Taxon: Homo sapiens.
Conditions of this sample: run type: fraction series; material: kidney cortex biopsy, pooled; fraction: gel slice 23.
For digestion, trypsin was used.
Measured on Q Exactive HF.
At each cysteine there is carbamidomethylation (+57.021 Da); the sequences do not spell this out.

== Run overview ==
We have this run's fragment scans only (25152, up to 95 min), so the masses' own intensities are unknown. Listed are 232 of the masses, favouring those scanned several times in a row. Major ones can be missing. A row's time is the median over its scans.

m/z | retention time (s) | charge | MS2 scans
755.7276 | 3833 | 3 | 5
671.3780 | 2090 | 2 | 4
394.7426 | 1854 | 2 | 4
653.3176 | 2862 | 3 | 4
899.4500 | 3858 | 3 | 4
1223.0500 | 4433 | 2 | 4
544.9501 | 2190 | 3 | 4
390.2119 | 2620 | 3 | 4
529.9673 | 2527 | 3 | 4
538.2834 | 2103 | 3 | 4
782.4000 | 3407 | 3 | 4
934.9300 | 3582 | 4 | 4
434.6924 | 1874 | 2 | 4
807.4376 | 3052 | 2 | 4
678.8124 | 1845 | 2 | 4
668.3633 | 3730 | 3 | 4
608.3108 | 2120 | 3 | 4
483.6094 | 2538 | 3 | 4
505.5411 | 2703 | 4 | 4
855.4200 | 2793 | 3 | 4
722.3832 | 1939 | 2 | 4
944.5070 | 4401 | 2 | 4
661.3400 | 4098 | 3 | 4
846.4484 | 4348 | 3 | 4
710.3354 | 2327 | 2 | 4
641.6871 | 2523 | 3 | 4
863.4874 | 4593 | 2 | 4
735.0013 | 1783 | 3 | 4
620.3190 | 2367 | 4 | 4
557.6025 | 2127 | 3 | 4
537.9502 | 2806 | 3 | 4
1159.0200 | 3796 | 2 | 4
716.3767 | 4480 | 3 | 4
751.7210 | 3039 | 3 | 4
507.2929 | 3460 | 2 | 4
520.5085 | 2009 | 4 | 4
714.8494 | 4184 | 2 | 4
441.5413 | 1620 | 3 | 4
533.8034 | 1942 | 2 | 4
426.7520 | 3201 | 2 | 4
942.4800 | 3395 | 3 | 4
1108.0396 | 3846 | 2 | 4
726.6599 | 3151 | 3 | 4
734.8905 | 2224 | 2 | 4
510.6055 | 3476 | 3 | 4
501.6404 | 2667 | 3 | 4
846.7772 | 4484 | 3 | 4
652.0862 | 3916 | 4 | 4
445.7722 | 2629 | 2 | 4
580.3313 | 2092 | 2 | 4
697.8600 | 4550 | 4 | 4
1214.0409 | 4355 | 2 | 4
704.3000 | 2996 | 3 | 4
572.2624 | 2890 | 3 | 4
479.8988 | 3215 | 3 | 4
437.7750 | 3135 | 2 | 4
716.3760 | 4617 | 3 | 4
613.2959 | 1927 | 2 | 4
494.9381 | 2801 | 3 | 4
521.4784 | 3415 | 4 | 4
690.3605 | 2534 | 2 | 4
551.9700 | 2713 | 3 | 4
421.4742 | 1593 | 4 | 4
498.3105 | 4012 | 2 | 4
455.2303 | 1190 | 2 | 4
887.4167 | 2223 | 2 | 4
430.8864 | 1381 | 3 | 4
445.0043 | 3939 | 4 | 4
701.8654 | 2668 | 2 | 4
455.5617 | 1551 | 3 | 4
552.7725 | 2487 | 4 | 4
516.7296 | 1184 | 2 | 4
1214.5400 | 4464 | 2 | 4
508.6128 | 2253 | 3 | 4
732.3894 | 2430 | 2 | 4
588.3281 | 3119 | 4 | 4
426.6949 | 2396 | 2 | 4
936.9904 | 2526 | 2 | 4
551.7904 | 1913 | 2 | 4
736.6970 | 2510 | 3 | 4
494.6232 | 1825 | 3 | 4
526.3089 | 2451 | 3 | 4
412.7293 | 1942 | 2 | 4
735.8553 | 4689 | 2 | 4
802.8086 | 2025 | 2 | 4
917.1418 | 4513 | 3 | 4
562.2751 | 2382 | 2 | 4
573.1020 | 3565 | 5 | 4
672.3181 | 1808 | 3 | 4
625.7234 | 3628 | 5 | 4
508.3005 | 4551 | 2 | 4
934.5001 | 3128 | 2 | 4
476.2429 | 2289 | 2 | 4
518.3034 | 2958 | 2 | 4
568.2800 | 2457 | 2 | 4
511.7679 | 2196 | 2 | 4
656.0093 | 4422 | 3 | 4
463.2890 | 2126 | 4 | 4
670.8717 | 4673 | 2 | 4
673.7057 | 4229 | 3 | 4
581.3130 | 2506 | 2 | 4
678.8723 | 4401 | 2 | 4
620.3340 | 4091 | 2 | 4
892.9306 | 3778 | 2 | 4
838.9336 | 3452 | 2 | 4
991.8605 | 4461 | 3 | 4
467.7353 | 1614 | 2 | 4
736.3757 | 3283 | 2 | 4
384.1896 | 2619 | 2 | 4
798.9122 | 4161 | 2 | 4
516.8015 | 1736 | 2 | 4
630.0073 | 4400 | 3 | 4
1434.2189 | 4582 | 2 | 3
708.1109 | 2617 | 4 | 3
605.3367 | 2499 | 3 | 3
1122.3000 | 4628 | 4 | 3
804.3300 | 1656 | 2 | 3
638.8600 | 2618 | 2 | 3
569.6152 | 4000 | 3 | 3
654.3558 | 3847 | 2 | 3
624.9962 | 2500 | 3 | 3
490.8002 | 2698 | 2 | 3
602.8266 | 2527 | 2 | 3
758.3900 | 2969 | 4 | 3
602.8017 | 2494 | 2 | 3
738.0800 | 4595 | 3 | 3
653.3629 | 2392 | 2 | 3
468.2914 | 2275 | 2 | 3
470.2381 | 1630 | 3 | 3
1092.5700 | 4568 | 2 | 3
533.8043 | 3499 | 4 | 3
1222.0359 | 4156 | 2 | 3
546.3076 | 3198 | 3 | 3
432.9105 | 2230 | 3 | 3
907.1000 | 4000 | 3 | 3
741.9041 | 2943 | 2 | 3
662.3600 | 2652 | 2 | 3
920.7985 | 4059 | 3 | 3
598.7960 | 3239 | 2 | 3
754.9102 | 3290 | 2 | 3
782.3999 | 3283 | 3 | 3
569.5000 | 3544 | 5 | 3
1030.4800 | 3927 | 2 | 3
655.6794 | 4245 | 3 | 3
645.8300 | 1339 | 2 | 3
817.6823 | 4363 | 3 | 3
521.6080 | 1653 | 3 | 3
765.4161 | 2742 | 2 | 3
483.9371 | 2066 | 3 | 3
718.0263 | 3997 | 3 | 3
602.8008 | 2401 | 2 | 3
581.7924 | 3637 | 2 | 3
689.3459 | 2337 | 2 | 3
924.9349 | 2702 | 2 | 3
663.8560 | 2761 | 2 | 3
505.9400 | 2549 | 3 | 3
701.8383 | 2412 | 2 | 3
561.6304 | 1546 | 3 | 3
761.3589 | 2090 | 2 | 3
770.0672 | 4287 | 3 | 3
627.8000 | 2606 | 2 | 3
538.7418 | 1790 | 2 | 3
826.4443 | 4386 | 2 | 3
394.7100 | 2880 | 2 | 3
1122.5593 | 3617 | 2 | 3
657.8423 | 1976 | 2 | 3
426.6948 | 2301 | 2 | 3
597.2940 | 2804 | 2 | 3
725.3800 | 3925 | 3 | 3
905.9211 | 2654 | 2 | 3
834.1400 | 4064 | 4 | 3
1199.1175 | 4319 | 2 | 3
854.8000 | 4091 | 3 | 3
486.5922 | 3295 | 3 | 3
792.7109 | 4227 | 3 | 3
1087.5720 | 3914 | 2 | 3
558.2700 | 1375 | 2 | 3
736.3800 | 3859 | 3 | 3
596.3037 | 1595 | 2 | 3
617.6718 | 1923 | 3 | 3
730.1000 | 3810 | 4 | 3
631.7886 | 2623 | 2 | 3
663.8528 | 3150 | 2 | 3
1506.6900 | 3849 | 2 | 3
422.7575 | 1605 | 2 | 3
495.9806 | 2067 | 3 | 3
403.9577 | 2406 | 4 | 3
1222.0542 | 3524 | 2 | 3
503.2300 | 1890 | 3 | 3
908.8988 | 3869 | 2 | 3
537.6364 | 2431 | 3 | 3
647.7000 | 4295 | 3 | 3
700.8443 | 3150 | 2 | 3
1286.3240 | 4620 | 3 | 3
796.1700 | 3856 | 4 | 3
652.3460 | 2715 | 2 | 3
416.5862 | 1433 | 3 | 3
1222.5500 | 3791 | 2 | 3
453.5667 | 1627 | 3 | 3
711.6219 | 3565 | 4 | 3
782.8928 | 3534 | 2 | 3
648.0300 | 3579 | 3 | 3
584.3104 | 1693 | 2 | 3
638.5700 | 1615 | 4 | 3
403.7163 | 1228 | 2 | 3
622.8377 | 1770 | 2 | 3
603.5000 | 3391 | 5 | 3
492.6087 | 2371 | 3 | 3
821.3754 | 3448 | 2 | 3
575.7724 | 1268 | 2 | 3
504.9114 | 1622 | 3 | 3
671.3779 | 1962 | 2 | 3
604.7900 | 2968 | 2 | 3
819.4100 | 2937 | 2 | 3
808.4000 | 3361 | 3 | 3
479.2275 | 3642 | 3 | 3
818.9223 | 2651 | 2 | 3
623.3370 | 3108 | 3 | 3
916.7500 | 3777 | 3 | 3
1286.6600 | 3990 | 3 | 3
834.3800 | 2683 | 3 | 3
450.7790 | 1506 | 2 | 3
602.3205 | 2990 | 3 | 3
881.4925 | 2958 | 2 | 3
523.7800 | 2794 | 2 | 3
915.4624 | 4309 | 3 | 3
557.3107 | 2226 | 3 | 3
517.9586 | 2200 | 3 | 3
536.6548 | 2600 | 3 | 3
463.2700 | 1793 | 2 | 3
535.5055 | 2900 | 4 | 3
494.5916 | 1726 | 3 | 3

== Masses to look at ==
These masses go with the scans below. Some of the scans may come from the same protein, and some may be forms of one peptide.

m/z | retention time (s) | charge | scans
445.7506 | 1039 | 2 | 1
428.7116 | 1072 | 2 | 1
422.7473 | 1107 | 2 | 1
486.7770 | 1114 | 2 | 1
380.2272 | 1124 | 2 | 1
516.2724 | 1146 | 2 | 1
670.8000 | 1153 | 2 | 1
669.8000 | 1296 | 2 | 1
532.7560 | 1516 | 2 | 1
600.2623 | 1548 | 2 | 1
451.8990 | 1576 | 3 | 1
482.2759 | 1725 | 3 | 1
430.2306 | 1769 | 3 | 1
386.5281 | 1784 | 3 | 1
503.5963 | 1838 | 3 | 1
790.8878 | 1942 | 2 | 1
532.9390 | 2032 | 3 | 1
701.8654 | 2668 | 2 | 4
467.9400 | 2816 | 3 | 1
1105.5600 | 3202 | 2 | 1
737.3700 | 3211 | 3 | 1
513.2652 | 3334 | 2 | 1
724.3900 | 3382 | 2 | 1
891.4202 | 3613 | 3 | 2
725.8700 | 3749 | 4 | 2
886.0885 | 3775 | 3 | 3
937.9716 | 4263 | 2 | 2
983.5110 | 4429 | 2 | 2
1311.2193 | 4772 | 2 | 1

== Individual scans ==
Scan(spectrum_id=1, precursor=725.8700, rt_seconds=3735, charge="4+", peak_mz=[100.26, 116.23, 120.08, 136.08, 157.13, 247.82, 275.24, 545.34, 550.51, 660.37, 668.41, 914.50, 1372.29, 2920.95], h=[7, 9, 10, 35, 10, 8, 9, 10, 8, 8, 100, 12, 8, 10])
Fragment annotation:
mz,ion
668.41,y11++
136.08,Imm-Y
914.50,y15++
120.08,Imm-F
545.34,y4
157.13,a2
660.37,y5
Match: ALGNNFYEYYVDDPPRIVLDKLER picked at isotope +1
Estimated confidence: 35%
Could also be: ALGNN(+0.98)FYEYYVDDPPRIVLDKLER (confidence 15%); ALGN(+0.98)NFYEYYVDDPPRIVLDKLER (confidence 10%)
Either deamidation, or the instrument picked a heavier isotope.

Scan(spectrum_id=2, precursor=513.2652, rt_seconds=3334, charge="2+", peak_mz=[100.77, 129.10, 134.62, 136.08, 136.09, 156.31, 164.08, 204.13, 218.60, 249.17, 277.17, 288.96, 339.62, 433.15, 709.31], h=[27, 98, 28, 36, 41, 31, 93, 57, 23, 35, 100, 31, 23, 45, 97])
Fragment annotation:
mz,ion
277.17,b2
129.10,y1-H2O
709.31,b5
164.08,b1
204.13,y2
136.09,a1
249.17,a2
Match: (+26.02)-HLMWDLGK
Estimated confidence: 85%

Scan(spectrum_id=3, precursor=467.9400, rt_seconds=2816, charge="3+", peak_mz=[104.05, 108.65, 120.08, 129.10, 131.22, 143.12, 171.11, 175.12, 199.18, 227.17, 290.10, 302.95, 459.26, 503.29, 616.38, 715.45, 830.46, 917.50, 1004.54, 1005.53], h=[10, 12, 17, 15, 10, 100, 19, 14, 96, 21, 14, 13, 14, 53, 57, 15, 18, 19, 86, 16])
Fragment annotation:
mz,ion
143.12,internal LG-CO
199.18,a2
1004.54,y9
616.38,y5
503.29,y4
227.17,b2
171.11,internal LG
917.50,y8
830.46,y7
715.45,y6
175.12,y1
459.26,y8++
290.10,internal SSD
Match: LLGISSDVIEKAR picked at isotope +1
Estimated confidence: 99%

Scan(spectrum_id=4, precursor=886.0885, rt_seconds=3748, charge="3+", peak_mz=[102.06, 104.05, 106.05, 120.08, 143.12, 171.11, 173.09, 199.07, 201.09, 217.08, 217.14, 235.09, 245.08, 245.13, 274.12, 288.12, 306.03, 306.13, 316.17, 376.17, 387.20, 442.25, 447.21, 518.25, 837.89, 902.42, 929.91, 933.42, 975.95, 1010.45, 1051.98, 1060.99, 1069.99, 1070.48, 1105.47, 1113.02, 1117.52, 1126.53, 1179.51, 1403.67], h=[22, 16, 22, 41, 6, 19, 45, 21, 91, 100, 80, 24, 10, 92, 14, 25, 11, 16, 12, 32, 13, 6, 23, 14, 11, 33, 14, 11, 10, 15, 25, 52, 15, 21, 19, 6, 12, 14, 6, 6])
Fragment annotation:
mz,ion
217.08,y2-H2O
245.13,b2
201.09,internal AE
217.14,a2
1060.99,b21-H2O++
173.09,internal AE-CO
120.08,Imm-F
902.42,b18++
376.17,b3
288.12,y3-H2O
235.09,y2
447.21,b4
102.06,Imm-E
106.05,y1
1105.47,b11
171.11,internal IG
104.05,Imm-M
306.13,y3
1010.45,b20-H2O++
1069.99,b21++
518.25,b5
1126.53,b22++
274.12,internal MAA
387.20,internal LMAA
1117.52,b22-H2O++
316.17,internal LMA
933.42,b9
837.89,b17++
975.95,b19++
245.08,internal DE
143.12,internal IG-CO
1403.67,b14
Match: MLMAAGDKDGDGKIGVDEFSTLVAES
Estimated confidence: 99%

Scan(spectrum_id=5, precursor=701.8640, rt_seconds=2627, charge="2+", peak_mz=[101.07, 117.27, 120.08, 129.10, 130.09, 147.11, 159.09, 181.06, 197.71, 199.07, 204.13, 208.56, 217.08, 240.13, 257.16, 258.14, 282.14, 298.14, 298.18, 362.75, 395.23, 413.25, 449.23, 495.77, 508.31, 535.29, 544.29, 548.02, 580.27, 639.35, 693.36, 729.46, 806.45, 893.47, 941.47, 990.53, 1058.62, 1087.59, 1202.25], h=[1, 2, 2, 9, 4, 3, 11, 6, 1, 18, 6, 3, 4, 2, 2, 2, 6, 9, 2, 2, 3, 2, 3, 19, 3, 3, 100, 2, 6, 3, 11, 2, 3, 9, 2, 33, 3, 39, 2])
Fragment annotation:
mz,ion
544.29,y10++
1087.59,y10
990.53,y9
495.77,y9++
199.07,b2-H2O
693.36,y6
893.47,y8
298.14,b3-H2O
129.10,y1-H2O
580.27,y5
282.14,internal PPS
217.08,b2
130.09,y1-NH3
147.11,y1
449.23,y4
639.35,internal PPSIIM
806.45,y7
535.29,y10-H2O++
395.23,internal PPSI
508.31,internal PPSII
298.18,internal PSI
257.16,y2-H2O
258.14,y2-NH3
101.07,Imm-Q
Match: ESVPPSIIMSSQK
Estimated confidence: 99%

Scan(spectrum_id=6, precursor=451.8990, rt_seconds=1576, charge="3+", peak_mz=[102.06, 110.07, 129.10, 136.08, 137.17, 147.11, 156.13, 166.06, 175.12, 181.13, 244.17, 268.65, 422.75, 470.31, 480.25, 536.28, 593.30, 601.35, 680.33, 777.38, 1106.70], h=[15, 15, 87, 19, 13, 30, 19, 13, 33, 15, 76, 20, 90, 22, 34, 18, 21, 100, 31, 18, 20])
Fragment annotation:
mz,ion
480.25,b4
175.12,y1
680.33,y6
593.30,y5
268.65,y4++
136.08,Imm-Y
777.38,y7
536.28,y4
Match: KSTYPPSGPTYR
Estimated confidence: 99%

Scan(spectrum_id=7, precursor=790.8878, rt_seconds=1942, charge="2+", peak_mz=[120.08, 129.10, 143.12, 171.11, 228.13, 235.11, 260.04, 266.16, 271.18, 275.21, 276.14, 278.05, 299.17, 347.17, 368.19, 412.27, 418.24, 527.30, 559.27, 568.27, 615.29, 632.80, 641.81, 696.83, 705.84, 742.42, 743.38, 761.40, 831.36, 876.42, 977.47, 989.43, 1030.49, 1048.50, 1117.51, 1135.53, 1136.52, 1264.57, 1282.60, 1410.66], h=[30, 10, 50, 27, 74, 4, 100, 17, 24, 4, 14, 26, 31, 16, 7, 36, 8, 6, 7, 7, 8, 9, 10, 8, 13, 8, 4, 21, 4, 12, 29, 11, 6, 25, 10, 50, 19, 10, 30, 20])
Fragment annotation:
mz,ion
228.13,b3
1135.53,y10
143.12,a2
412.27,y3
299.17,b4
1282.60,y11
120.08,Imm-F
977.47,y8
171.11,b2
1048.50,y9
271.18,a4
761.40,y6
1410.66,y13
266.16,internal HK
276.14,internal GAF
705.84,y13++
876.42,y7
1117.51,y10-H2O
641.81,y11++
129.10,y1-H2O
632.80,y11-H2O++
696.83,y13-H2O++
568.27,y10++
559.27,y10-H2O++
527.30,y4
1030.49,y9-H2O
275.21,y2
743.38,y6-H2O
235.11,internal FS
Match: AVGAFSATDSFDHKK
Estimated confidence: 99%

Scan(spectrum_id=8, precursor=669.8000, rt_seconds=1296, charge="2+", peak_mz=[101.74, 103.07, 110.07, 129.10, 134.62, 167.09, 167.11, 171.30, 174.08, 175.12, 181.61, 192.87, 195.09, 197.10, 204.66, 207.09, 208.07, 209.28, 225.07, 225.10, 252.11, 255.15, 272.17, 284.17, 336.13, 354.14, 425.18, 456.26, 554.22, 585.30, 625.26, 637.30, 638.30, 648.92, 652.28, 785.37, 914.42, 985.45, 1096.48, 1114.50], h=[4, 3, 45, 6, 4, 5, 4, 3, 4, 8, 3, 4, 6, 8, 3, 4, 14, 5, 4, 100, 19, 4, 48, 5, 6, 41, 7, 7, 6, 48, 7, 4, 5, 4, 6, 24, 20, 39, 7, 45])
Fragment annotation:
mz,ion
225.10,b2
585.30,y5
272.17,y2
1114.50,y10
110.07,Imm-H
354.14,b3
985.45,y9
785.37,y7
914.42,y8
175.12,y1
197.10,a2
1096.48,y10-H2O
425.18,b4
625.26,b6
336.13,b3-H2O
554.22,b5
255.15,y2-NH3
207.09,b2-H2O
Match: SHEAEAEPSEPR
Estimated confidence: 99%

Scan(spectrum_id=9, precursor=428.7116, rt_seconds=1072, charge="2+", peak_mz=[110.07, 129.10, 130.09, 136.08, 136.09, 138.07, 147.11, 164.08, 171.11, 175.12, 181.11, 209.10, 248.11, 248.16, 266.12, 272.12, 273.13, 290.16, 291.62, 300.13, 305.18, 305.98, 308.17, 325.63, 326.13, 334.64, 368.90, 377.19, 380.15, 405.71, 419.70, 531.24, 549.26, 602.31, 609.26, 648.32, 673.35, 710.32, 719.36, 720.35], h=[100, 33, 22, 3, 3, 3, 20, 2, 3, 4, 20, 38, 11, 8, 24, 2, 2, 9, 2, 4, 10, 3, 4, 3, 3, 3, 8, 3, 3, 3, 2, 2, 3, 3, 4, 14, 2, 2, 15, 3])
Fragment annotation:
mz,ion
110.07,Imm-H
209.10,b2
129.10,y1-H2O
266.12,y5-H2O++
130.09,y1-NH3
147.11,y1
181.11,a2
719.36,y7
648.32,y6
305.18,y3
290.16,b3-H2O
248.16,y2
609.26,b6
308.17,b3
549.26,y5
171.11,internal AV
419.70,precursor-H2O++
710.32,b7
531.24,y5-H2O
Match: HAVS(+27.99)EGTK
Estimated confidence: 85%

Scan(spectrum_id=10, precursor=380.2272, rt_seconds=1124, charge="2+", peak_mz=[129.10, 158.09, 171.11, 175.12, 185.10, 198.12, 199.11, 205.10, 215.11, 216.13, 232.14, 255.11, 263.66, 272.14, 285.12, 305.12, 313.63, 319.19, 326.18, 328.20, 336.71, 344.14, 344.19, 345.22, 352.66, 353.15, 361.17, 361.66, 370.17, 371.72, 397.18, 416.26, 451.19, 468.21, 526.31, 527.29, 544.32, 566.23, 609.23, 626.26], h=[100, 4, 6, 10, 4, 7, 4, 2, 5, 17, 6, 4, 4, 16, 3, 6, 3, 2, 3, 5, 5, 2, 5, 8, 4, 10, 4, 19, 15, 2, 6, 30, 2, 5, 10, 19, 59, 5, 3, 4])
Fragment annotation:
mz,ion
544.32,y5
416.26,y4
527.29,y5-NH3
216.13,b2
175.12,y1
345.22,y3
198.12,b2-H2O
171.11,internal LG
232.14,y2
328.20,y3-NH3
344.19,b3
336.71,y6++
215.11,y2-NH3
158.09,y1-NH3
199.11,b2-NH3
326.18,b3-H2O
371.72,precursor-NH3++
Match: SKQALGR
Estimated confidence: 99%

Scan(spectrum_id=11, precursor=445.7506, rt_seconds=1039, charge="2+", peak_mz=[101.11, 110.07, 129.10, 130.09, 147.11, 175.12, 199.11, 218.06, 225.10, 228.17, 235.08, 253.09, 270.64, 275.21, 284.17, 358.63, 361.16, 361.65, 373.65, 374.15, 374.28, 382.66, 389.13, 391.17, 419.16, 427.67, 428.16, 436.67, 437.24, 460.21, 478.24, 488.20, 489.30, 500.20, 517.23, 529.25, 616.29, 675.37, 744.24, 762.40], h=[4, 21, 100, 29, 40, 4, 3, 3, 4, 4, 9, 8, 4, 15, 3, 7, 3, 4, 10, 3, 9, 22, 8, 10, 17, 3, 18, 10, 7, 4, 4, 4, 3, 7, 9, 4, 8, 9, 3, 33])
Fragment annotation:
mz,ion
129.10,y1-H2O
147.11,y1
762.40,y7
130.09,y1-NH3
275.21,y2
374.28,y3
675.37,y6
517.23,b5
616.29,b6
500.20,b5-NH3
437.24,precursor-NH3++
101.11,a1
489.30,y4
199.11,b2-NH3
Match: KSADDVKK
Estimated confidence: 99%

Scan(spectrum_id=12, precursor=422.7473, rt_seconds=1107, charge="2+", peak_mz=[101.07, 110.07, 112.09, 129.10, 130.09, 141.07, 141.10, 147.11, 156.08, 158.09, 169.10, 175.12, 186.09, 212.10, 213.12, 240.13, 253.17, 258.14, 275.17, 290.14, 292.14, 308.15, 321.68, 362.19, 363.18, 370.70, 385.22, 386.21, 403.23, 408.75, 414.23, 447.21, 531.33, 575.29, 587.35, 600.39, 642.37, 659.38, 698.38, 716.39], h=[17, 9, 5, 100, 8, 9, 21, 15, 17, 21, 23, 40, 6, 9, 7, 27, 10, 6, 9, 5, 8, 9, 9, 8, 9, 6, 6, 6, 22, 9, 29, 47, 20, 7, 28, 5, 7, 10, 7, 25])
Fragment annotation:
mz,ion
129.10,y1-H2O
414.23,precursor-NH3++
587.35,y5
240.13,b2-H2O
716.39,y6
403.23,y3
101.07,Imm-Q
147.11,y1
275.17,y2
130.09,y1-NH3
213.12,b4-NH3++
698.38,b6
386.21,y3-NH3
385.22,y3-H2O
258.14,b2
Match: KEALQQK
Estimated confidence: 95%

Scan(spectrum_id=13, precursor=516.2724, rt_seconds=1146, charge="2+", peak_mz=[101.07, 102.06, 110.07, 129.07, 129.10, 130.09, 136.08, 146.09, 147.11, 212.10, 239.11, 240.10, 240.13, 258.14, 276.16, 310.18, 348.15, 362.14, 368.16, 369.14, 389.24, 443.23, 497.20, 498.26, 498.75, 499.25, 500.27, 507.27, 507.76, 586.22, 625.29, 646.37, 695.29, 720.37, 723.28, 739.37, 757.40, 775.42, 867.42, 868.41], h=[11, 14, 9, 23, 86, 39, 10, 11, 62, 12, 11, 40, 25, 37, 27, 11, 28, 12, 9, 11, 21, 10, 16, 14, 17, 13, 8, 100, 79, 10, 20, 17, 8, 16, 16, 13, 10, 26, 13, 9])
Fragment annotation:
mz,ion
507.27,precursor-H2O++
129.10,y1-H2O
507.76,precursor-NH3++
147.11,y1
240.10,b2-NH3
130.09,y1-NH3
258.14,y2-H2O
276.16,y2
775.42,y6
389.24,y3
625.29,b5-H2O
646.37,y5
497.20,b4-H2O
102.06,Imm-E
867.42,b7-H2O
239.11,b2-H2O
369.14,b3-NH3
101.07,a1
368.16,b3-H2O
868.41,b7-NH3
500.27,internal EEKI
Match: QQEEKIEK
Estimated confidence: 99%

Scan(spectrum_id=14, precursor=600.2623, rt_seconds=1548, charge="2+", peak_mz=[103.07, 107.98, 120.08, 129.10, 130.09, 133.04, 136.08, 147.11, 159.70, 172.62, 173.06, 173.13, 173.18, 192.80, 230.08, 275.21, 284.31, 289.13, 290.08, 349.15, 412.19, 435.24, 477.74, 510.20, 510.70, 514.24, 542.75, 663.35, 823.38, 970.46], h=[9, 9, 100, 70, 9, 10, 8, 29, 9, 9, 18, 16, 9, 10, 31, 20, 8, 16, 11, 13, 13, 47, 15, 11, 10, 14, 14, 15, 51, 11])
Fragment annotation:
mz,ion
120.08,Imm-F
129.10,y1-H2O
823.38,y6
435.24,y3
230.08,b3
147.11,y1
275.21,y2
173.06,b2
289.13,internal CK
663.35,y5
542.75,y9++
514.24,y8++
412.19,y6++
970.46,y7
290.08,internal CE
133.04,Imm-C(cam)
130.09,y1-NH3
Match: DGGFCEVCKK
Estimated confidence: 99%

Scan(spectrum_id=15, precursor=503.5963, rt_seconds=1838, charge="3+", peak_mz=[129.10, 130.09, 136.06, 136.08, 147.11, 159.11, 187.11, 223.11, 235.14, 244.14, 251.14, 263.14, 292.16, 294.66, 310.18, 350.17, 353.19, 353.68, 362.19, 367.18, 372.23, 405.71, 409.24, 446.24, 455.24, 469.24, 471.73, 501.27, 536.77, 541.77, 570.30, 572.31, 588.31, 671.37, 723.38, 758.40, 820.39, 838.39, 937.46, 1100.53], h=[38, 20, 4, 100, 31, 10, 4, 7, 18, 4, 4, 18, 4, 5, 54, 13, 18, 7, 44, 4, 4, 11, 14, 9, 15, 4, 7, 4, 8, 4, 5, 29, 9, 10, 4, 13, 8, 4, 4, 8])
Fragment annotation:
mz,ion
136.08,Imm-Y
310.18,y2
129.10,y1-H2O
147.11,y1
572.31,y4
130.09,y1-NH3
263.14,internal VY
235.14,internal VY-CO
409.24,y3
350.17,internal YSV
758.40,y6
671.37,y5
159.11,internal SV-CO
588.31,b5
820.39,b7-H2O
1100.53,b9
294.66,b5++
570.30,b5-H2O
251.14,b4++
292.16,y2-H2O
501.27,b4
838.39,b7
469.24,b8++
244.14,b2
541.77,b9-H2O++
372.23,b3
187.11,internal SV
367.18,b6-H2O++
937.46,b8
Match: SRKESYSVYVYK
Estimated confidence: 99%

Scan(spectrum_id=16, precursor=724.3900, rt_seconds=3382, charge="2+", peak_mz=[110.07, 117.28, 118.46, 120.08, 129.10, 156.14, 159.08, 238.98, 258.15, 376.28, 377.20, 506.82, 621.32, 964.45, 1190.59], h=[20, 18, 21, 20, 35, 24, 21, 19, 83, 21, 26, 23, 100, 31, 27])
Fragment annotation:
mz,ion
621.32,y5
258.15,b3
129.10,y1-H2O
964.45,y8
377.20,y3
159.08,b2
120.08,Imm-F
Match: SAVLIEDVPFTEK
Estimated confidence: 90%

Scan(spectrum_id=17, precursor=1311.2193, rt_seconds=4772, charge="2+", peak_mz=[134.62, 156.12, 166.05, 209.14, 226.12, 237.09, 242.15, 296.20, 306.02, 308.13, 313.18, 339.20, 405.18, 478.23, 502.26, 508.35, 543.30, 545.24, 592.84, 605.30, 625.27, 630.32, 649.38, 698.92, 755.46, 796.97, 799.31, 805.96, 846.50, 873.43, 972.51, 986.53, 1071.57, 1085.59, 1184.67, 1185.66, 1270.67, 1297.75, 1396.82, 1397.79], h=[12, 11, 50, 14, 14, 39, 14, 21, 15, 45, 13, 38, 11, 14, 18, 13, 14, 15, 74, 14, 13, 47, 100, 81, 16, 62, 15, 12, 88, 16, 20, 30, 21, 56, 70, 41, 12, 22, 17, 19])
Fragment annotation:
mz,ion
1184.67,b11
1085.59,b10
166.05,y1
630.32,internal PQLYQ
308.13,y3
237.09,y2
339.20,b3
986.53,b9
1297.75,b12
502.26,internal PQLY
1396.82,b13
478.23,y5
242.15,internal GLA
625.27,y6
405.18,internal SM(+15.99)GL
Match: IPQLYQSGVVVLVLTVLSSM(+15.99)GLAAM(+15.99)
Estimated confidence: 85%

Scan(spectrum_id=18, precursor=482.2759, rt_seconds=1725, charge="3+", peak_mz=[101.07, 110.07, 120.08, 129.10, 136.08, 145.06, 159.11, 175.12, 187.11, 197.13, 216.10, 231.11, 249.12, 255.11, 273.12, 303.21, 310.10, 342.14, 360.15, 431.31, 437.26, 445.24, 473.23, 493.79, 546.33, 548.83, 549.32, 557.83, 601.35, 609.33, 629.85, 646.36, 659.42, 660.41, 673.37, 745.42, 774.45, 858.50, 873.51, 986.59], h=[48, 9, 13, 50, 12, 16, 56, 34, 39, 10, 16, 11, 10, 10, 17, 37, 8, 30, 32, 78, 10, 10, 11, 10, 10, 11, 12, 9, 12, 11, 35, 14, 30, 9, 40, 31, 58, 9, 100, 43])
Fragment annotation:
mz,ion
873.51,y7
431.31,y3
774.45,y6
159.11,a2
129.10,y1-H2O
101.07,Imm-Q
986.59,y8
673.37,y12++
187.11,b2
303.21,y2
629.85,y11++
360.15,internal SGSQ
659.42,y5
273.12,internal GSQ
216.10,internal SQ
145.06,internal SG
601.35,y10++
549.32,y9-NH3++
548.83,y9-H2O++
255.11,internal GSQ-H2O
437.26,y7++
546.33,y4
557.83,y9++
Match: VSGSQIVDIDKRK
Estimated confidence: 99%

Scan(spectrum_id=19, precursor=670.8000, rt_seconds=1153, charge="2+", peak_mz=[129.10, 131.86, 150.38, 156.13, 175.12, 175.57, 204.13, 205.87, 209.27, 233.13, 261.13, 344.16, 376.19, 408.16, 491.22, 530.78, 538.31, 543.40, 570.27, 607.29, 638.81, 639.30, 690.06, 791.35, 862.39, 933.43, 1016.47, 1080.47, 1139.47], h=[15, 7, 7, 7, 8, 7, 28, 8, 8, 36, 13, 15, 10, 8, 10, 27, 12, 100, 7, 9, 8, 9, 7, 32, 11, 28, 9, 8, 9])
Fragment annotation:
mz,ion
233.13,a2
791.35,y8
204.13,y2
933.43,y10
344.16,b3-CH4SO
129.10,y1-H2O
261.13,b2
862.39,y9
491.22,y5
376.19,y4
1016.47,y11-CH4SO
408.16,b3
1080.47,y11
Match: M(+15.99)LM(+15.99)AAGDKDGDGK
Estimated confidence: 90%

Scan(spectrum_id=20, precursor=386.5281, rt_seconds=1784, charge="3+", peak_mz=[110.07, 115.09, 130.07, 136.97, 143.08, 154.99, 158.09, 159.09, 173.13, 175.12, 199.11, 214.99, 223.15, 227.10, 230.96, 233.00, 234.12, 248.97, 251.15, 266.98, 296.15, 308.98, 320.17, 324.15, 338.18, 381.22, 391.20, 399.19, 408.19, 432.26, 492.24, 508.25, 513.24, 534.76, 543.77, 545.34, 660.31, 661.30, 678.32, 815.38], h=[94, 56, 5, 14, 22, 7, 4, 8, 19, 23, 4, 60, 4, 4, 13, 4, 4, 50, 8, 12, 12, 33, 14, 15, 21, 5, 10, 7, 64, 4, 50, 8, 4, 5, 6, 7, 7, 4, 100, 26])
Fragment annotation:
mz,ion
678.32,y5
110.07,Imm-H
408.19,y6++
115.09,a2
492.24,y4
815.38,y6
175.12,y1
143.08,b2
338.18,internal SLH
324.15,internal HW
320.17,internal SLH-H2O
296.15,internal HW-CO
391.20,y3
159.09,Imm-W
251.15,internal LH
508.25,y8++
660.31,y5-H2O
399.19,y6-H2O++
543.77,y9++
534.76,y9-H2O++
158.09,y1-NH3
661.30,y5-NH3
223.15,internal LH-CO
Match: AASLHWTSER
Estimated confidence: 99%

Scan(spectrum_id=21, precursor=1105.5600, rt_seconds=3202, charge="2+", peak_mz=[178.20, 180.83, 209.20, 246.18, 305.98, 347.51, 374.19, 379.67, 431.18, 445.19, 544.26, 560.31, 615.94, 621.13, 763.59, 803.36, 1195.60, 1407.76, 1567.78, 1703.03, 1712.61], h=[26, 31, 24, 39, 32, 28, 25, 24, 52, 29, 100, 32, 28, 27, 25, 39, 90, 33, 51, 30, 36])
Fragment annotation:
mz,ion
544.26,b5
1195.60,y10
431.18,b4
1567.78,y13
803.36,b7
246.18,y2
1407.76,y12
560.31,y5
445.19,internal TDDL
Match: VTDDLVCLVYKTDQAQDVK
Estimated confidence: 90%

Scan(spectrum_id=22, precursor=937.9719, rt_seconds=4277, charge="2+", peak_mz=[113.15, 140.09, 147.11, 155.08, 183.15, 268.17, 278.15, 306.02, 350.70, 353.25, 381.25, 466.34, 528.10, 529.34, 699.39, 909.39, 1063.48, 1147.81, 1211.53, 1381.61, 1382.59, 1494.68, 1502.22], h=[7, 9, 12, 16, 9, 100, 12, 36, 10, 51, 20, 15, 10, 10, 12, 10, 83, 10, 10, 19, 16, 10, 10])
Fragment annotation:
mz,ion
268.17,b3
1063.48,y9
353.25,a4
381.25,b4
1381.61,y12
155.08,internal PG
278.15,y2
147.11,y1
909.39,y7
1494.68,y13
183.15,a2
Match: LPGLLGNFPGPFEEEMK
Estimated confidence: 90%

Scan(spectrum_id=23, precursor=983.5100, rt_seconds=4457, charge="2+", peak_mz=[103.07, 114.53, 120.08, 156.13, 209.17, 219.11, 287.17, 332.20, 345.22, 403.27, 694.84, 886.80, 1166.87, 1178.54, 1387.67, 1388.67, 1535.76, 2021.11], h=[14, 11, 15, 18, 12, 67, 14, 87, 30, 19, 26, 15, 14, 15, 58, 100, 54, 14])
Fragment annotation:
mz,ion
1388.67,y11
332.20,b3
219.11,b2
1535.76,y12
345.22,y3
694.84,y11++
1178.54,y9
120.08,Imm-F
Match: FALVFPLMYHTWN(+0.98)GIR
Estimated confidence: 85%

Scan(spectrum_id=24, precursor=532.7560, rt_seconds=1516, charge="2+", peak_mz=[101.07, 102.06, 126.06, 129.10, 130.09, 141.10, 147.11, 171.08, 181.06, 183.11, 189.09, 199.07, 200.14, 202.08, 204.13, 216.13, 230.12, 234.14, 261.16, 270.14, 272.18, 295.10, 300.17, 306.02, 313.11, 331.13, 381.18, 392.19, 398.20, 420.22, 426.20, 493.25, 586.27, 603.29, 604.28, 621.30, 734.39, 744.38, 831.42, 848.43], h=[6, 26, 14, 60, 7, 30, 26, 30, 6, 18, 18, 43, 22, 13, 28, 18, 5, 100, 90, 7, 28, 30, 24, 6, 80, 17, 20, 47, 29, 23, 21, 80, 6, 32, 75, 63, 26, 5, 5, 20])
Fragment annotation:
mz,ion
261.16,y3
313.11,b3-H2O
493.25,y5
604.28,y6-NH3
621.30,y6
129.10,y1-H2O
392.19,y4
199.07,b2-H2O
603.29,y6-H2O
204.13,y2
102.06,a1
734.39,y7
147.11,y1
426.20,b4-H2O
848.43,y8
189.09,a2
331.13,b3
202.08,internal SN
130.09,y1-NH3
101.07,Imm-Q
230.12,internal QT
Match: ESNIQTMGGK
Estimated confidence: 99%

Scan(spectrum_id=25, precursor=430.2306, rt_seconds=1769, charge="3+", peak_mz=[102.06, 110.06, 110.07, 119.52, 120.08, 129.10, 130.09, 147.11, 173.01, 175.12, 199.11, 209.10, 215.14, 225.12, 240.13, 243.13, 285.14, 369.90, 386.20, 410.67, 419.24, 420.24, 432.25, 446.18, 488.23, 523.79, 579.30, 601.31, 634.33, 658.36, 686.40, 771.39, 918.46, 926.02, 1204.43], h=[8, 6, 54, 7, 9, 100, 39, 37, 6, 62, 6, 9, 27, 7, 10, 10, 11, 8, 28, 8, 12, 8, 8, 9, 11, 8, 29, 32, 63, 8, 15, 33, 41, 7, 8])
Fragment annotation:
mz,ion
634.33,y5
175.12,y1
110.07,Imm-H
918.46,y7
771.39,y6
579.30,y9-H2O++
386.20,y6++
215.14,a2
419.24,y3
285.14,internal FH
243.13,b2
120.08,Imm-F
102.06,Imm-E
225.12,b2-H2O
Match: IEKFHSQLMR
Estimated confidence: 90%

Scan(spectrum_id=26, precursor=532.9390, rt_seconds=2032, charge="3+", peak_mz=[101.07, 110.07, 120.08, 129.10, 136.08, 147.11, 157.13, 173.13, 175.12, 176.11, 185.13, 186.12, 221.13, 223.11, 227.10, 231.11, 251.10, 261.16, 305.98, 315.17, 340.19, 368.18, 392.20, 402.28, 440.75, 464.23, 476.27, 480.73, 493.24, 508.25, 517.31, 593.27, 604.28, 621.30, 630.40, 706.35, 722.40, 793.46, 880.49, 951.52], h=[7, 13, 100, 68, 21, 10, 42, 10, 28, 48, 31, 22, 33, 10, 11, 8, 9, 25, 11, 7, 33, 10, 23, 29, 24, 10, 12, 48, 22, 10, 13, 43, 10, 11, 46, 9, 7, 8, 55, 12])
Against scan 24, this peptide measures about 532.30 Da heavier. Shared peaks include that scan's y1, y3, y4, y5 and y6.
Fragment annotation:
mz,ion
120.08,Imm-F
129.10,y1-H2O
221.13,a2
261.16,y3
392.20,y4
493.24,y5
186.12,y2-H2O
621.30,y6
147.11,y1
604.28,y6-NH3
231.11,b2-H2O
101.07,Imm-Q
Match: FTVGKESNIQTMGGK
Estimated confidence: 90%

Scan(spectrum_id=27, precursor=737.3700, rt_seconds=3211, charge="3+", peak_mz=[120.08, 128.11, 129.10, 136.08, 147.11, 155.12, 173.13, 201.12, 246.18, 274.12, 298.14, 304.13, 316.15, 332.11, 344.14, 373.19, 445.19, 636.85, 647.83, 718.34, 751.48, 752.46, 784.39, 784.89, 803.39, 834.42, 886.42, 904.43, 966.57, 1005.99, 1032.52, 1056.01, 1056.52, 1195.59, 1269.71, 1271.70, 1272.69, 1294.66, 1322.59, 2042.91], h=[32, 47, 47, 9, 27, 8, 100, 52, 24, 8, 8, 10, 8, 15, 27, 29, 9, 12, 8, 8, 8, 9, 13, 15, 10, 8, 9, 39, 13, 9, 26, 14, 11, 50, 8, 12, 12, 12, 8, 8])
Fragment annotation:
mz,ion
173.13,a2
201.12,b2
1195.59,y10
129.10,y1-H2O
904.43,y8
373.19,internal LVC
147.11,y1
344.14,internal DDL
1032.52,y9
246.18,y2
332.11,internal TDD
784.89,y13++ M+1
1056.01,y18++
784.39,y13++
1294.66,y11
803.39,y7
886.42,y8-H2O
136.08,Imm-Y
316.15,b3
647.83,y11++
274.12,internal CL
298.14,b3-H2O
Match: VTDDLVCLVYKTDQAQDVK
Estimated confidence: 99%

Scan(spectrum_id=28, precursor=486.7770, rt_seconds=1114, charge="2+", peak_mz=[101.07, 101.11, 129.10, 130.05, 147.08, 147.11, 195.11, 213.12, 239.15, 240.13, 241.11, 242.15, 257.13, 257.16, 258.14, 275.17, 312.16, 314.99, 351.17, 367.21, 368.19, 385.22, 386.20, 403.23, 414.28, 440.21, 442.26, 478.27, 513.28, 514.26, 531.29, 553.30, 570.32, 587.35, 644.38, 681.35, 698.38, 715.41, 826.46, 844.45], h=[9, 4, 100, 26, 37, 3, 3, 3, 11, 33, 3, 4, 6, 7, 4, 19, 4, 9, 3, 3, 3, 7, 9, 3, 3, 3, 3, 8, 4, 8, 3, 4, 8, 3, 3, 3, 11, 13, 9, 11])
Compared with scan 12, this peptide measures about 128.06 Da heavier. Recurring here: that scan's b2 and b6. Shifted by that mass: scan 12's y1 to 275.17 (y2 here), y2 to 403.23 (y3 here), y3 to 531.29 (y4 here), y5 to 715.41 (y6 here), y6 to 844.45 (y7 here).
Fragment annotation:
mz,ion
147.08,y1
240.13,b2-H2O
130.05,y1-NH3
275.17,y2
715.41,y6
698.38,b6
844.45,y7
101.07,Imm-Q
386.20,y3-NH3
514.26,y4-NH3
570.32,b5
478.27,precursor-NH3++
257.16,y2-H2O
385.22,y3-H2O
257.13,internal QQ
312.16,b3-NH3
101.11,a1
513.28,y4-H2O
553.30,b5-NH3
242.15,internal LQ
258.14,b2
531.29,y4
644.38,y5
403.23,y3
442.26,b4
213.12,b4-NH3++
681.35,b6-NH3
241.11,b2-NH3
Match: KEALQQKQ
Estimated confidence: 99%

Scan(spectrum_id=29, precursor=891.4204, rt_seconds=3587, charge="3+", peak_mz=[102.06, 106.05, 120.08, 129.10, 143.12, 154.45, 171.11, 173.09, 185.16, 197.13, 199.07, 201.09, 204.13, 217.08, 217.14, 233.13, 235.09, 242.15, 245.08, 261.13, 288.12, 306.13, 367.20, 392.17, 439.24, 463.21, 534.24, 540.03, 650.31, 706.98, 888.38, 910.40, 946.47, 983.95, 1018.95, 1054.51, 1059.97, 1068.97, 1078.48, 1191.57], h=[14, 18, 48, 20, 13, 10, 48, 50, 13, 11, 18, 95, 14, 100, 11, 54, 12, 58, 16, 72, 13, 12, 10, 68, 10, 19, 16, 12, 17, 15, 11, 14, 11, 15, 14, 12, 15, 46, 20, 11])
Against scan 4, the neutral mass is about 16.00 Da heavier. Shared peaks include that scan's y1, y2 and y3. Moved by the same mass, divided by the ion's charge: that scan's b2 to 261.13, b3 to 392.17, b4 to 463.21, b5 to 534.24, b18++ to 910.40.
Fragment annotation:
mz,ion
217.08,y2-H2O
201.09,internal AE
261.13,b2
392.17,b3
233.13,a2
173.09,internal AE-CO
120.08,Imm-F
171.11,internal IG
1068.97,b21-H2O++
463.21,b4
106.05,y1
534.24,b5
245.08,internal DE
983.95,b19++
910.40,b18++
102.06,Imm-E
1018.95,b20-NH3++
143.12,internal IG-CO
288.12,y3-H2O
235.09,y2
306.13,y3
197.13,b2-CH4SO
Match: M(+15.99)LMAAGDKDGDGKIGVDEFSTLVAES
Estimated confidence: 85%

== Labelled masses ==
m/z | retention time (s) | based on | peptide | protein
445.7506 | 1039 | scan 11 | KSADDVKK | PVALB
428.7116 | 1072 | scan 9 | HAVS(+27.99)EGTK | H2BC5 (or a close relative)
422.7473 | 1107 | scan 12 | KEALQQK | LSM2
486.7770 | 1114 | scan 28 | KEALQQKQ | LSM2
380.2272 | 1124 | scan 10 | SKQALGR | SNU13
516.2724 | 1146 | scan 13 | QQEEKIEK | TBCA
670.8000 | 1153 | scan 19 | M(+15.99)LM(+15.99)AAGDKDGDGK | PVALB
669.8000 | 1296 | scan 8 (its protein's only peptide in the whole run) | SHEAEAEPSEPR | MANBAL (rests on one peptide)
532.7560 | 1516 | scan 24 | ESNIQTMGGK | FABP6
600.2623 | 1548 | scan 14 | DGGFCEVCKK | PSAP
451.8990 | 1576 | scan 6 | KSTYPPSGPTYR | ASAH1
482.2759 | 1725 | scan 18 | VSGSQIVDIDKRK | GABARAPL2
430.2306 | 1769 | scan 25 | IEKFHSQLMR | SRP9
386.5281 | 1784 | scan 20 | AASLHWTSER | SDHD
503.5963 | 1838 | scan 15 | SRKESYSVYVYK | H2BC5 (or a close relative)
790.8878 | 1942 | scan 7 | AVGAFSATDSFDHKK | PVALB
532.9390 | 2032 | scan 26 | FTVGKESNIQTMGGK | FABP6
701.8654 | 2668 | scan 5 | ESVPPSIIMSSQK | NDUFA7
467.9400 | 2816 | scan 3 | LLGISSDVIEKAR picked at isotope +1 | FABP6
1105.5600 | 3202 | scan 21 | VTDDLVCLVYKTDQAQDVK | SRP9
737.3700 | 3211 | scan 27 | VTDDLVCLVYKTDQAQDVK | SRP9
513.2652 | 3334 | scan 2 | (+26.02)-HLMWDLGK | SDHC
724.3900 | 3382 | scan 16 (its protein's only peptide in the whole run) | SAVLIEDVPFTEK | RNASEK (rests on one peptide)
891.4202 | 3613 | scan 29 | M(+15.99)LMAAGDKDGDGKIGVDEFSTLVAES | PVALB
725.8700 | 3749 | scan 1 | ALGNNFYEYYVDDPPRIVLDKLER picked at isotope +1 (only a guess) | GCHFR, if the peptide is right
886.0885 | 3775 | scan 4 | MLMAAGDKDGDGKIGVDEFSTLVAES | PVALB
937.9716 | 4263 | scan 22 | LPGLLGNFPGPFEEEMK | ASAH1
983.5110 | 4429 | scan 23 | FALVFPLMYHTWN(+0.98)GIR | SDHC
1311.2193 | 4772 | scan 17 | IPQLYQSGVVVLVLTVLSSM(+15.99)GLAAM(+15.99) | SDHC

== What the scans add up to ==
- Scans 2, 17 and 23: 3 peptides of Succinate dehydrogenase cytochrome b560 subunit, mitochondrial (SDHC, Q99643). These scans cover residues 118-141 and 145-169 of its 169 residues.
- Scans 3, 24 and 26: 3 peptides of Gastrotropin (FABP6, P51161). These scans cover residues 21-33 and 64-78 of its 128 residues.
- Scans 4, 7, 11, 19 and 29: 4 peptides of Parvalbumin alpha (PVALB, P20472). These scans cover residues 15-29, 39-46 and 85-110 of its 110 residues.
- Scans 6 and 22: 2 peptides of Acid ceramidase (ASAH1, Q13510). These scans cover residues 33-44 and 101-117 of its 395 residues.
- Scans 9 and 15: 2 peptides of Histone H2B type 1-D (H2BC5, P58876). These scans cover residues 33-44 and 110-117 of its 126 residues. Each could also come from a close relative.
- Scans 12 and 28: 2 peptides of U6 snRNA-associated Sm-like protein LSm2 (LSM2, Q9Y333). These scans cover residues 88-95 of its 95 residues.
- Scans 21, 25 and 27: 2 peptides of Signal recognition particle 9 kDa protein (SRP9, P49458). These scans cover residues 42-60 and 62-71 of its 86 residues.